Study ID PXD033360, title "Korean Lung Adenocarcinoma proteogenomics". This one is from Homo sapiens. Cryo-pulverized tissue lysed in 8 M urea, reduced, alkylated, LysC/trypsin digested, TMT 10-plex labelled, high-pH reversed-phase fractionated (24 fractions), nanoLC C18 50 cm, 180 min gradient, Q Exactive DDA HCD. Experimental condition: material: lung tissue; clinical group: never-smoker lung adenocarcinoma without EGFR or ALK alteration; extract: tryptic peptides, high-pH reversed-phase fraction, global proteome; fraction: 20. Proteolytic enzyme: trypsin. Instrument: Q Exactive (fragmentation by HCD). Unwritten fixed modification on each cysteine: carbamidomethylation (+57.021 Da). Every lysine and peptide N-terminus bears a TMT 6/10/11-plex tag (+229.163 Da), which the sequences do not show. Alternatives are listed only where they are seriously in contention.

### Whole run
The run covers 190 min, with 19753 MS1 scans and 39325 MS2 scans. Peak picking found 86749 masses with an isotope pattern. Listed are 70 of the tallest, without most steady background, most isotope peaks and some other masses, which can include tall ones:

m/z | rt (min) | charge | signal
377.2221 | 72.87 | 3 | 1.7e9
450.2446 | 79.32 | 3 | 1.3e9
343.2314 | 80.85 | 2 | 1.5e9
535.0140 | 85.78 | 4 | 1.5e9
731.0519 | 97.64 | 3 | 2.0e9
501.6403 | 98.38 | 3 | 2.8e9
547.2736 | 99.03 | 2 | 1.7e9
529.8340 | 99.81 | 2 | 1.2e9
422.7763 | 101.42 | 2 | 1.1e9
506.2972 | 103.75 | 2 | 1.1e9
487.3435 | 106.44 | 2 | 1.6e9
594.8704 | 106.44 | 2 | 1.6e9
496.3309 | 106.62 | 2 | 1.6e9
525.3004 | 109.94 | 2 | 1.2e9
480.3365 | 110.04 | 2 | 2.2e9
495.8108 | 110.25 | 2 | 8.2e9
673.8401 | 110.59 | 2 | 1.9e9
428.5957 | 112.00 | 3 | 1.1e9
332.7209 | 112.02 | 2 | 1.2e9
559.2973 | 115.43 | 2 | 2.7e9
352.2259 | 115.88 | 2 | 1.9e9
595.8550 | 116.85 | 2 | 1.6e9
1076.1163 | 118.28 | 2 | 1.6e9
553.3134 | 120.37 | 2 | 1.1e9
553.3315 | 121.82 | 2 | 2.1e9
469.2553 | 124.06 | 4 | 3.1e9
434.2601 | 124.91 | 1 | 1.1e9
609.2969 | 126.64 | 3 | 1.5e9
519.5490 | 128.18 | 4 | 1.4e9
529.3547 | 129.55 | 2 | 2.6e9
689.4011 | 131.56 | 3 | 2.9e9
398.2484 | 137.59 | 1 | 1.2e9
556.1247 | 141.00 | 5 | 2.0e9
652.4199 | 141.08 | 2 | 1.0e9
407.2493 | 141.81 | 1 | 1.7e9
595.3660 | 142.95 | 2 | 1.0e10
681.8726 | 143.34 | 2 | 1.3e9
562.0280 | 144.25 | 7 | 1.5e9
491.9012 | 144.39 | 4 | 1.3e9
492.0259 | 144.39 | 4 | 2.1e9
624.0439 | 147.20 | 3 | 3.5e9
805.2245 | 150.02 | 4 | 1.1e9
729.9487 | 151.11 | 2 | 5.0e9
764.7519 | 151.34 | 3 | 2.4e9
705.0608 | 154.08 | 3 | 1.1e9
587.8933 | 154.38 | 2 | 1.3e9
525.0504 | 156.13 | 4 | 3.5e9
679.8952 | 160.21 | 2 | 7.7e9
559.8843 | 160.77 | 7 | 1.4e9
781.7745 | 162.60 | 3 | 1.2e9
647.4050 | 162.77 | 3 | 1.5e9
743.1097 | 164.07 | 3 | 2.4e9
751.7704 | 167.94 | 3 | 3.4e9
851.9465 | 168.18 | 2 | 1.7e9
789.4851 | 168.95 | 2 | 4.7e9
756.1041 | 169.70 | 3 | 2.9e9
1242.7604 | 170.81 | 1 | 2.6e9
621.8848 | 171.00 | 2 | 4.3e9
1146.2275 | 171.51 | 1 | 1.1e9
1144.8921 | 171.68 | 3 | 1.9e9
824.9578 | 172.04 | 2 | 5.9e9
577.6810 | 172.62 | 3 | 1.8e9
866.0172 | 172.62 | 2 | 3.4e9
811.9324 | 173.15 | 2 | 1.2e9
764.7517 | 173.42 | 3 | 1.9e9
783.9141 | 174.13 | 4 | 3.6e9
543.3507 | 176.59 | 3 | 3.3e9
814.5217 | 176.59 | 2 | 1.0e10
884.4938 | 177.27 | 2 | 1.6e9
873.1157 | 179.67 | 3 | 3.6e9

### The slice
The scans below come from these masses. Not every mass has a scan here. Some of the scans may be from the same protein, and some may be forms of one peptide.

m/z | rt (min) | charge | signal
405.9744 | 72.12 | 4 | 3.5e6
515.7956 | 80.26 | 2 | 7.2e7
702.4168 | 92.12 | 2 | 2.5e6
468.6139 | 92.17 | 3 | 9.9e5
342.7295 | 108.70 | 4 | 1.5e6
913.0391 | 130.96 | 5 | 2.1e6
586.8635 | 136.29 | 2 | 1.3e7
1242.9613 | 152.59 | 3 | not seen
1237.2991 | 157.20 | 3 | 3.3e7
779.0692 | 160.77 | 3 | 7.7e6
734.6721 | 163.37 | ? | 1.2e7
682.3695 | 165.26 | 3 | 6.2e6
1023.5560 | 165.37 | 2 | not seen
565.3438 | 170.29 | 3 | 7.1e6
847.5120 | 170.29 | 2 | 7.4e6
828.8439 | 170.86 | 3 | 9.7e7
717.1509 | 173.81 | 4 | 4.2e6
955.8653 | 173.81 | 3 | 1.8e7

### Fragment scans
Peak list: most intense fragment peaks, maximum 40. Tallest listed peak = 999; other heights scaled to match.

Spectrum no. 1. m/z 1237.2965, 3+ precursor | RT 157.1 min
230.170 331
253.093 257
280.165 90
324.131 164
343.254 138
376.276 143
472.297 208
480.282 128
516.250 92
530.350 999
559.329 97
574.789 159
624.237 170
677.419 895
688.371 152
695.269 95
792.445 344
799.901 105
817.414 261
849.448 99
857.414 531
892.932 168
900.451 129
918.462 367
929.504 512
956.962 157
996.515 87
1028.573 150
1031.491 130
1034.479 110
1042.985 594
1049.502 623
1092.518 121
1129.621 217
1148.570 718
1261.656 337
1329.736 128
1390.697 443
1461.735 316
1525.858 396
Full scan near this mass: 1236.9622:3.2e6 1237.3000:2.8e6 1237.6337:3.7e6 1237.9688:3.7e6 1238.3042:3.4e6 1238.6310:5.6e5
Explained peaks: y1 +K = 376.276, y3 +PG = 530.350, y4 +F = 677.419, y5 +D = 792.445, y6 +H = 929.504, y7 +V = 1028.573, y8 +T = 1129.621, y10 +TV = 1329.736, y12 +PV = 1525.858, b1 +L = 343.254, b2 +E = 472.297, b3 +S = 559.329, b4 +E = 688.371, b5 +E = 817.414, b6 +T = 918.462, b7 +M = 1049.502, b8 +V = 1148.570, b9 +L = 1261.656, b10 +E = 1390.697, b11 +A = 1461.735, b12 2+ +H = 799.901, b13 2+ +D = 857.414, b14 2+ +A = 892.932, b15 2+ +Q = 956.962, b17 2+ +GD = 1042.985, b18 2+ +V = 1092.518, b6-H2O = 900.451, b7-H2O = 1031.491, b17-NH3 2+ = 1034.479, int HD = 253.093, int AHD = 324.131, intact tag = 230.170
Best hit: LESEETMVLEAHDAQGDVPVTVTVHDFPGK via the M+1 peak, 99%
Source protein: Complement C3 (C3, P01024)

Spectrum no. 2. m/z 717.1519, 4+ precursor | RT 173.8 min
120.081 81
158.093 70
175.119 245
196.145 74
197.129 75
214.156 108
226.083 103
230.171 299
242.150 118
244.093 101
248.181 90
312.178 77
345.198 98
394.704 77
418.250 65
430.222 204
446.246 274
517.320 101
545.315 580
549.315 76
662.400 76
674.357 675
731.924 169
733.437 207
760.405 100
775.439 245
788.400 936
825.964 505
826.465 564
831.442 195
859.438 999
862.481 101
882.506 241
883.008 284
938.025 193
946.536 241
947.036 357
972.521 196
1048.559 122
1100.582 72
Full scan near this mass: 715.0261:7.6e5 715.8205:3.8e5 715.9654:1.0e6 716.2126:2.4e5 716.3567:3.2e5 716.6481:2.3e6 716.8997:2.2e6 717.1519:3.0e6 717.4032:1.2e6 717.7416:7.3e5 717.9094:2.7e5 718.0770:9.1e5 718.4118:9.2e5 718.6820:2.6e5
Explained peaks: y1 +R = 175.119, y4 +NIF = 549.315, y5 +I = 662.400, y6 +A = 733.437, y7 +E = 862.481, y8 +W = 1048.559, y10 2+ +GK = 731.924, y11 2+ +S = 775.439, y12 2+ +T = 825.964, y13 2+ +I = 882.506, y14 2+ +Q = 946.536, b1 +D = 345.198, b2 +T = 446.246, b3 +V = 545.315, b4 +E = 674.357, b5 +N = 788.400, b6 +A = 859.438, b7 +I = 972.521, b8 +Q = 1100.582, y1-NH3 = 158.093, y14-NH3 2+ = 938.025, a2 = 418.250, a3 = 517.320, a5 = 760.405, a6 = 831.442, int IQ-CO = 214.156, int EN-H2O = 226.083, int IQ = 242.150, int EN = 244.093, immonium F = 120.081, intact tag = 230.171, y12 2+ 13C = 826.465, y13 2+ 13C = 883.008, y14 2+ 13C = 947.036
Best hit: DTVENAIQITSGKWEAINIFR via the M+2 peak, 99%
Source protein: Prolyl endopeptidase FAP (FAP, Q12884)

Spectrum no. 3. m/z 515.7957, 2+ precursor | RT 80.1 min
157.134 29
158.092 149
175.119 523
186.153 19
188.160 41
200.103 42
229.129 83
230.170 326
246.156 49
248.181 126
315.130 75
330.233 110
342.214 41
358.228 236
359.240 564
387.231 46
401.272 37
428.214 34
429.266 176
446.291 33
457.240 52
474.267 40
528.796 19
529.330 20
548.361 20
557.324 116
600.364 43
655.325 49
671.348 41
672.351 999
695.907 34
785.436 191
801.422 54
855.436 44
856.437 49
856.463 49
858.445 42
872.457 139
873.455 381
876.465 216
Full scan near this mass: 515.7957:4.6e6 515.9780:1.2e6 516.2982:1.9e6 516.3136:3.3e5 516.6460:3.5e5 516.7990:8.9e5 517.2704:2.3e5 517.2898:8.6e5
Explained peaks: y1 +R = 175.119, y2 +A = 246.156, y3 +L = 359.240, y4 +D = 474.267, b1 +Q = 358.228, b2 +A = 429.266, b3 +Q = 557.324, b4 +D = 672.351, b5 +L = 785.436, y1-NH3 = 158.092, y2-NH3 = 229.129, y3-NH3 = 342.214, y4-NH3 = 457.240, b4-NH3 = 655.325, a1 = 330.233, a2 = 401.272, a3 = 529.330, int AQ = 200.103, int AQD = 315.130, int AQDL = 428.214, intact tag = 230.170
Best hit: QAQDLAR, 99%
Source protein: GTPase HRas (HRAS, P01112) (or a close relative)

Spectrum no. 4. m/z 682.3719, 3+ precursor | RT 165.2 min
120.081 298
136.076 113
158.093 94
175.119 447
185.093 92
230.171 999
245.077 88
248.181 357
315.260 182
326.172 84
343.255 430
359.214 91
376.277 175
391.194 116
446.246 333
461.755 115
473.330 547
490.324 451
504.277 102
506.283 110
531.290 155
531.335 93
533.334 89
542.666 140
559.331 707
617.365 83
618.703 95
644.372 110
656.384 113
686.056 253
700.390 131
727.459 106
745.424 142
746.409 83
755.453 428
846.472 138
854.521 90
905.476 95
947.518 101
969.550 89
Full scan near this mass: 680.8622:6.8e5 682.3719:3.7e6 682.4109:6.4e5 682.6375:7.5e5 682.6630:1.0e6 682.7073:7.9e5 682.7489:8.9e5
Explained peaks: y1 +R = 175.119, y4 +LNE = 531.290, y5 +L = 644.372, y6 +T = 745.424, y7 +T = 846.472, y8 +T = 947.518, b2 +SE = 446.246, b3 +L = 559.331, b4 +P = 656.384, b5 +V = 755.453, b6 +V = 854.521, b7 +D = 969.550, y1-NH3 = 158.093, a3 = 531.335, a5 = 727.459, intact tag = 230.171
Best hit: SELPVVDETTTLLNER, 99%
Source protein: Metal transporter CNNM4 (CNNM4, Q6P4Q7)

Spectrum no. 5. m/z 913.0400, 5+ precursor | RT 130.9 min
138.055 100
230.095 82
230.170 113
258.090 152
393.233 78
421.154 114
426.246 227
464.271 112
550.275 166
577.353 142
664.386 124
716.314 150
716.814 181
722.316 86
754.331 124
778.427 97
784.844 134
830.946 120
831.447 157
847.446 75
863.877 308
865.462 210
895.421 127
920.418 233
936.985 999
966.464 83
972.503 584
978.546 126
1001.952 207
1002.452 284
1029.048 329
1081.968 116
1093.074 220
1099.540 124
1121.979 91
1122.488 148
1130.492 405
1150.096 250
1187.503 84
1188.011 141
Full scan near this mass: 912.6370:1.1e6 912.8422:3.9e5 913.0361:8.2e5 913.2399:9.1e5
Explained peaks: y4 = 426.246, y10 = 1099.540, y10 2+ = 550.275, y13 2+ +GCD = 716.314, y14 2+ +H = 784.844, y16 2+ +GT = 863.877, y17 2+ +I = 920.418, y18 2+ +Y = 1001.952, y19 2+ +C = 1081.968, y20 2+ +P = 1130.492, y21 2+ +N = 1187.503, b1 +Y = 393.233, b2 +A = 464.271, b3 +L = 577.353, b4 +S = 664.386, b5 +N = 778.427, b6 +S = 865.462, b7 +I = 978.546, b14 2+ = 830.946, b16 2+ +PD = 936.985, b17 2+ +A = 972.503, b18 2+ +L = 1029.048, b19 2+ +Q = 1093.074, b20 2+ +N = 1150.096, y20-NH3 2+ = 1121.979, b6-H2O = 847.446, int PC-CO = 230.095, int PC = 258.090, int PCY = 421.154, intact tag = 230.170, y13 2+ 13C = 716.814, b14 2+ 13C = 831.447, y18 2+ 13C = 1002.452, y20-NH3 2+ 13C = 1122.488, y21 2+ 13C = 1188.011
Best hit: YALSNSIGPVREGSPDALQNPCYIGTHGCDTNAACRPGPR via the M+3 peak, 95%; else YALSNSIGPVREGSPDALQN(deam)PCYIGTHGCDTNAACRPGPR via the M+2 peak, 5%
A deamidated peptide is hard to tell from a heavier isotope of the unmodified one.
Source protein: Nidogen-1 (NID1, P14543)

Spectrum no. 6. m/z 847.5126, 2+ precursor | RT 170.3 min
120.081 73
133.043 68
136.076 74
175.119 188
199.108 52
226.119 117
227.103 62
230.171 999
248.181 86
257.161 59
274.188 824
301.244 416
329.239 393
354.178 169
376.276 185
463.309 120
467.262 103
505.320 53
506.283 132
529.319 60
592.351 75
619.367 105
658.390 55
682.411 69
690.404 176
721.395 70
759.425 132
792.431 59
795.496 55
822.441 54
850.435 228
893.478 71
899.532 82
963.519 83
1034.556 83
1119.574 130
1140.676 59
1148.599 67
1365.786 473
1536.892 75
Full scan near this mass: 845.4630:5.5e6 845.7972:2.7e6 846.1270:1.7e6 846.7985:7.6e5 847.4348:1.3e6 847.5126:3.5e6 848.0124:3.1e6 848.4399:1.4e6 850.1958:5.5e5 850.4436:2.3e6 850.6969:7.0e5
Explained peaks: y1 +R = 175.119, y2 +V = 274.188, y6 = 658.390, y8 +LQ = 899.532, y10 +QI = 1140.676, y12 +PQ = 1365.786, b1 +V = 329.239, b4 +PQQ = 682.411, b5 +I = 795.496, y2-NH3 = 257.161, a1 = 301.244, int PQ = 226.119, int PQQ = 354.178, int PQQI = 467.262, intact tag = 230.171
Best hit: VPQQILQGLVDVR, 99%
Source protein: Monoacylglycerol lipase ABHD6 (ABHD6, Q9BV23)
Likely interfering peptide: FELACLANLCPETAEESK [z=3] - y1 = 376.276, y2 = 463.309, b2 = 506.283, y3 = 592.351, b3 = 619.367, b4 = 690.404, y4 = 721.395, y5 = 792.431, b5 = 850.435, y6 = 893.478, b6 = 963.519, b7 = 1034.556, y8 = 1119.574, b8 = 1148.599

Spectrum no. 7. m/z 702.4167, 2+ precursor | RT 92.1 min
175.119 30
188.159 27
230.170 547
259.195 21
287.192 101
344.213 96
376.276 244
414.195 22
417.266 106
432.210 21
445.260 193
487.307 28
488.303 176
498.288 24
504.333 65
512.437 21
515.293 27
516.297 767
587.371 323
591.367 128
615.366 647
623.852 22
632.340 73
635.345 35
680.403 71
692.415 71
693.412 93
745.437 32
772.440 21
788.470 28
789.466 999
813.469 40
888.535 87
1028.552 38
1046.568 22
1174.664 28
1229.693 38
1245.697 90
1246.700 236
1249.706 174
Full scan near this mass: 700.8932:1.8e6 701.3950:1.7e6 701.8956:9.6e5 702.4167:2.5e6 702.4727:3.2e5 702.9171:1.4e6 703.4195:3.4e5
Explained peaks: y1 +K = 376.276, y2 +Q = 504.333, y3 +S = 591.367, y4 +T = 692.415, y5 +P = 789.466, y6 +V = 888.535, b1 +G = 287.192, b2 +G = 344.213, b3 +T = 445.260, b4 +A = 516.297, b5 +V = 615.366, b7 +PT = 813.469, b9 +SQ = 1028.552, y2-NH3 = 487.307, y5-NH3 = 772.440, b4-H2O = 498.288, a1 = 259.195, a3 = 417.266, a4 = 488.303, a5 = 587.371, p-H2O 2+ = 693.412, int PTSQ = 414.195, intact tag = 230.170
Best hit: GGTAVPTSQK, 99%
Source protein: Mitochondrial import inner membrane translocase subunit Tim21 (TIMM21, Q9BVV7)

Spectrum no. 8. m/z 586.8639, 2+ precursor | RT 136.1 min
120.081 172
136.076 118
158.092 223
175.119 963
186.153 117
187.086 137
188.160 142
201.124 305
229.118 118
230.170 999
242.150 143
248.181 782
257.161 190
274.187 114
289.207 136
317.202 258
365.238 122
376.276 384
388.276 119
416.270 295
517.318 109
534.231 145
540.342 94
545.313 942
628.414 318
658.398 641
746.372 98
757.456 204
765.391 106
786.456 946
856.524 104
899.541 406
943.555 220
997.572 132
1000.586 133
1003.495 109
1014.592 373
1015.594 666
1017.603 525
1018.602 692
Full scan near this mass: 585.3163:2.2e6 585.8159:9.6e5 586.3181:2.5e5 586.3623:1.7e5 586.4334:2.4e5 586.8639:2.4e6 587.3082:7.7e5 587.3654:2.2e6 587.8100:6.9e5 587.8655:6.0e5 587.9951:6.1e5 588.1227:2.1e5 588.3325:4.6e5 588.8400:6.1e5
Explained peaks: y1 +R = 175.119, y2 +V = 274.187, y5 +LQL = 628.414, y6 +E = 757.456, y7 +V = 856.524, b1 +S = 317.202, b2 +V = 416.270, b3 +E = 545.313, b4 +L = 658.398, b5 +Q = 786.456, b6 +L = 899.541, y1-NH3 = 158.092, y2-NH3 = 257.161, a1 = 289.207, a2 = 388.276, a3 = 517.318, int VE-CO = 201.124, int VE = 229.118, int LQ = 242.150, intact tag = 230.170
Best hit: SVELQLVR, 99%
Source protein: Vacuolar protein sorting-associated protein 26C (VPS26C, O14972)

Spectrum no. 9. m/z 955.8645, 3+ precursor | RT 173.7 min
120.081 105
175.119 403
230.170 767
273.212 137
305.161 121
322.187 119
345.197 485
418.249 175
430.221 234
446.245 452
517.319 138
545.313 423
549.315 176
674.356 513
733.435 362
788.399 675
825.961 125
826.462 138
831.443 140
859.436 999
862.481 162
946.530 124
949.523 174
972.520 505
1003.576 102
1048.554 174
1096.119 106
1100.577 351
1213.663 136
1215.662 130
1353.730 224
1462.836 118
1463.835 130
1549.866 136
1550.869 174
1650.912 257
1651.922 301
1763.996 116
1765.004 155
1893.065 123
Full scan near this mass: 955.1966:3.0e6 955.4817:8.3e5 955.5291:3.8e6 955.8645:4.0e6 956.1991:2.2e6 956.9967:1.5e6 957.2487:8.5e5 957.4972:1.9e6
Explained peaks: y1 +R = 175.119, y2 +F = 322.187, y4 +NI = 549.315, y6 +AI = 733.435, y7 +E = 862.481, y8 +W = 1048.554, y10 +GK = 1462.836, y11 +S = 1549.866, y12 +T = 1650.912, y12 2+ = 825.961, y13 +I = 1763.996, y14 2+ +Q = 946.530, b1 +D = 345.197, b2 +T = 446.245, b3 +V = 545.313, b4 +E = 674.356, b5 +N = 788.399, b6 +A = 859.436, b7 +I = 972.520, b8 +Q = 1100.577, b9 +I = 1213.663, y2-NH3 = 305.161, a2 = 418.249, a3 = 517.319, a6 = 831.443, p-NH3 3+ = 949.523, immonium F = 120.081, intact tag = 230.170, y12 2+ 13C = 826.462, y10 13C = 1463.835, y11 13C = 1550.869, y12 13C = 1651.922, y13 13C = 1765.004
Best hit: DTVENAIQITSGKWEAINIFR via the M+2 peak, 99%
Source protein: Prolyl endopeptidase FAP (FAP, Q12884)

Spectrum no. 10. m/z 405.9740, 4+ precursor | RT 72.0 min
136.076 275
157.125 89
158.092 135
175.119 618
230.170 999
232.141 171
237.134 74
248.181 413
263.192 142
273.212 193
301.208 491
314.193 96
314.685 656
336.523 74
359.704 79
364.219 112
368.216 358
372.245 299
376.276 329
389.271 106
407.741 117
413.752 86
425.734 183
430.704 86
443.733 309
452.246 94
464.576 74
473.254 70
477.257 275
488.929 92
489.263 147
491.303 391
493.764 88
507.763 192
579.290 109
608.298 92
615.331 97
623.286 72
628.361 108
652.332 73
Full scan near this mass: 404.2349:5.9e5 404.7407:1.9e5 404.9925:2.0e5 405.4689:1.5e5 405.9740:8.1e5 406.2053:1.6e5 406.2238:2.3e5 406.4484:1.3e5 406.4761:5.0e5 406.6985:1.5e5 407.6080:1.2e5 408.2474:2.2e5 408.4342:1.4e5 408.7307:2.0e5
Explained peaks: y1 +R = 175.119, y5 2+ = 368.216, y6 2+ +D = 425.734, b1 +A = 301.208, b2 +A = 372.245, b4 +QD = 615.331, b6 2+ +RD = 443.733, b7 2+ +Q = 507.763, y1-NH3 = 158.092, y2-NH3 = 314.193, y3-NH3 = 477.257, y5-NH3 2+ = 359.704, y10-NH3 2+ = 652.332, a1 = 273.212, immonium Y = 136.076, intact tag = 230.170
Best hit: AAQDRDQIYRR, 99%
Source protein: Transformer-2 protein homolog beta (TRA2B, P62995)

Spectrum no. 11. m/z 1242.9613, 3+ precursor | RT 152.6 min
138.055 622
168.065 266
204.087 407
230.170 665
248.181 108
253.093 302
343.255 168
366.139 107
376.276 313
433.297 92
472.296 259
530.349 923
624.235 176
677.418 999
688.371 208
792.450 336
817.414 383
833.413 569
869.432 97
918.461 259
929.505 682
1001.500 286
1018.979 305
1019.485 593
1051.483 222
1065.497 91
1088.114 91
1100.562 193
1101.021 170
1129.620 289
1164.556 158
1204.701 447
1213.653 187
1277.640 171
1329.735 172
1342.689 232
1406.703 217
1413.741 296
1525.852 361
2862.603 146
Explained peaks: y1 +K = 376.276, y2 +G = 433.297, y3 +P = 530.349, y4 +F = 677.418, y5 +D = 792.450, y6 +H = 929.505, y8 +TV = 1129.620, y10 +TV = 1329.735, y12 +PV = 1525.852, b1 +L = 343.255, b2 +E = 472.296, b4 +SE = 688.371, b5 +E = 817.414, b6 +T = 918.461, b7 +M(ox) = 1065.497, b8 +V = 1164.556, b9 +L = 1277.640, b10 +E = 1406.703, b17 2+ = 1051.483, b7-CH4SO = 1001.500, b8-CH4SO = 1100.562, b9-CH4SO = 1213.653, b10-CH4SO = 1342.689, int HD = 253.093, intact tag = 230.170
Best hit: LESEETM(ox)VLEAHDAQ(deam)GDVPVTVTVHDFPGK via the M+1 peak, 85%; else another sequence or form, 15%
Source protein: Complement C3 (C3, P01024)

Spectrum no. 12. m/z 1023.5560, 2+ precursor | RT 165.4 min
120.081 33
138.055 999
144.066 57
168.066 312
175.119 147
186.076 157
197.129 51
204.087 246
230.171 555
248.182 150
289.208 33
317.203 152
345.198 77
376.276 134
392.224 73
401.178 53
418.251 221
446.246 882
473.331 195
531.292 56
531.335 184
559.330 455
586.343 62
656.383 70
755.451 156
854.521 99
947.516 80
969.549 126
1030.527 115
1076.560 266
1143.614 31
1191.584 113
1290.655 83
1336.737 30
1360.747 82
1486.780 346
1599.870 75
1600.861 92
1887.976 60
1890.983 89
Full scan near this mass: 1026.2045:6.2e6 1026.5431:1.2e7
Explained peaks: y1 +R = 175.119, y4 +LNE = 531.292, y8 = 947.516, y9 +E = 1076.560, y10 +D = 1191.584, y11 +V = 1290.655, y13 +PV = 1486.780, y14 +L = 1599.870, b1 +S = 317.203, b2 +E = 446.246, b3 +L = 559.330, b4 +P = 656.383, b5 +V = 755.451, b6 +V = 854.521, b7 +D = 969.549, y3-NH3 = 401.178, a1 = 289.208, a2 = 418.251, a3 = 531.335, int PV = 197.129, intact tag = 230.171, y14 13C = 1600.861
Best hit: SELPVVDETTTLLNER via the M+1 peak, 99%
Source protein: Metal transporter CNNM4 (CNNM4, Q6P4Q7)

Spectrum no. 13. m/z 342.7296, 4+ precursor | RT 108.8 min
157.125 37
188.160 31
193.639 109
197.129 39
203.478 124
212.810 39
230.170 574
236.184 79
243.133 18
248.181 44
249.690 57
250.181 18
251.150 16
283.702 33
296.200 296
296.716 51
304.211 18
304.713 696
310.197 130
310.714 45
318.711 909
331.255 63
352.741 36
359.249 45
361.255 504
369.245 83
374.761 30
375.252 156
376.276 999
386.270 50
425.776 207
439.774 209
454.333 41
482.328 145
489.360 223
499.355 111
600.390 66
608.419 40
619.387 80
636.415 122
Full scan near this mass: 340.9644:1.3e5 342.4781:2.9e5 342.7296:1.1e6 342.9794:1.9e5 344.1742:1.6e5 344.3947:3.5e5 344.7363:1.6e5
Explained peaks: y1 +K = 376.276, y2 +L = 489.360, b1 +R = 386.270, b1 2+ = 193.639, b2 +L = 499.355, b2 2+ = 250.181, b3 +H = 636.415, b3 2+ = 318.711, b3 3+ = 212.810, b4 2+ +L = 375.252, b5 2+ +E = 439.774, y1-NH3 = 359.249, y3-H2O = 600.390, b2-NH3 = 482.328, b3-NH3 = 619.387, b3-NH3 2+ = 310.197, a3 = 608.419, int LE = 243.133, int LH = 251.150, intact tag = 230.170
Best hit: RLHLELK via the M+1 peak, 50%; else RIHLEIK via the M+1 peak, 50%
The I/L forms fit the peaks equally well.
Source protein: SEC23-interacting protein (SEC23IP, Q9Y6Y8) (or a close relative)

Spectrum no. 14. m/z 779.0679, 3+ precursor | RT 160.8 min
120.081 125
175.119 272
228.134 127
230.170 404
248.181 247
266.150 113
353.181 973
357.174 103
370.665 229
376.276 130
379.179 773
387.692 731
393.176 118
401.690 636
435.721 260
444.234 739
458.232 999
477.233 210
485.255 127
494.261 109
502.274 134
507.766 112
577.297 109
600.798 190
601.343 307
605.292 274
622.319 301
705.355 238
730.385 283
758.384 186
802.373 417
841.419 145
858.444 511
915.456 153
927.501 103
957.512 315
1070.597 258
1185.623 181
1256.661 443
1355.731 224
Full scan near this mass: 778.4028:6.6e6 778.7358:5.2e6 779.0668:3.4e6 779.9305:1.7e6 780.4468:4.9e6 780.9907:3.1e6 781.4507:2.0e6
Explained peaks: y1 +R = 175.119, y4 +QQA = 502.274, y5 +V = 601.343, y6 +E = 730.385, y7 +Q = 858.444, y8 +V = 957.512, y9 +L = 1070.597, y10 +D = 1185.623, y11 +A = 1256.661, y12 +V = 1355.731, b2 +SC = 477.233, b3 +Q = 605.292, y7-NH3 = 841.419, b5-CH4SO = 802.373, b6-CH4SO = 915.456, a3 = 577.297, int VQE = 357.174, intact tag = 230.170
Best hit: SCQM(ox)NLVADLVQEVQQAR via the M+1 peak, 98%
Source protein: FAS-associated death domain protein (FADD, Q13158)

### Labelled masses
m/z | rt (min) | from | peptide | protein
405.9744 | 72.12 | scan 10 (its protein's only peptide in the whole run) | AAQDRDQIYRR | TRA2B (rests on one peptide)
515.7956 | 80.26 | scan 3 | QAQDLAR | HRAS (or a close relative)
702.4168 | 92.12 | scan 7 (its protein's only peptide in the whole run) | GGTAVPTSQK | TIMM21 (rests on one peptide)
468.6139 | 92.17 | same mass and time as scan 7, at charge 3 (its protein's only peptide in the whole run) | GGTAVPTSQK | TIMM21 (rests on one peptide)
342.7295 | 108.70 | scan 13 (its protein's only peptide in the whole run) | RLHLELK via the M+1 peak (I or L uncertain) | SEC23IP (or a close relative) (rests on one peptide)
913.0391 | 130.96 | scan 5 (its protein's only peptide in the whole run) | YALSNSIGPVREGSPDALQNPCYIGTHGCDTNAACRPGPR via the M+3 peak | NID1 (rests on one peptide)
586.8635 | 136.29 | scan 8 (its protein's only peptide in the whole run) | SVELQLVR | VPS26C (rests on one peptide)
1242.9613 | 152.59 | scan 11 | LESEETM(ox)VLEAHDAQ(deam)GDVPVTVTVHDFPGK via the M+1 peak | C3
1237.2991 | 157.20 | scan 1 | LESEETMVLEAHDAQGDVPVTVTVHDFPGK via the M+1 peak | C3
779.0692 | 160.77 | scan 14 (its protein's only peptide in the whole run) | SCQM(ox)NLVADLVQEVQQAR via the M+1 peak | FADD (rests on one peptide)
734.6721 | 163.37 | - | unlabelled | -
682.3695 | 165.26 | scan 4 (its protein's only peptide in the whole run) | SELPVVDETTTLLNER | CNNM4 (rests on one peptide)
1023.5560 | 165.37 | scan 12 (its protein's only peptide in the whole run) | SELPVVDETTTLLNER via the M+1 peak | CNNM4 (rests on one peptide)
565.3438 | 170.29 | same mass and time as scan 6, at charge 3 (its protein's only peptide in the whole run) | VPQQILQGLVDVR | ABHD6 (rests on one peptide)
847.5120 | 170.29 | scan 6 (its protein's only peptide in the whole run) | VPQQILQGLVDVR | ABHD6 (rests on one peptide)
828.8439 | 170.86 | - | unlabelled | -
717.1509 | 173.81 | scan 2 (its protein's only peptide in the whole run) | DTVENAIQITSGKWEAINIFR via the M+2 peak | FAP (rests on one peptide)
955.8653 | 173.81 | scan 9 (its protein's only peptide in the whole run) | DTVENAIQITSGKWEAINIFR via the M+2 peak | FAP (rests on one peptide)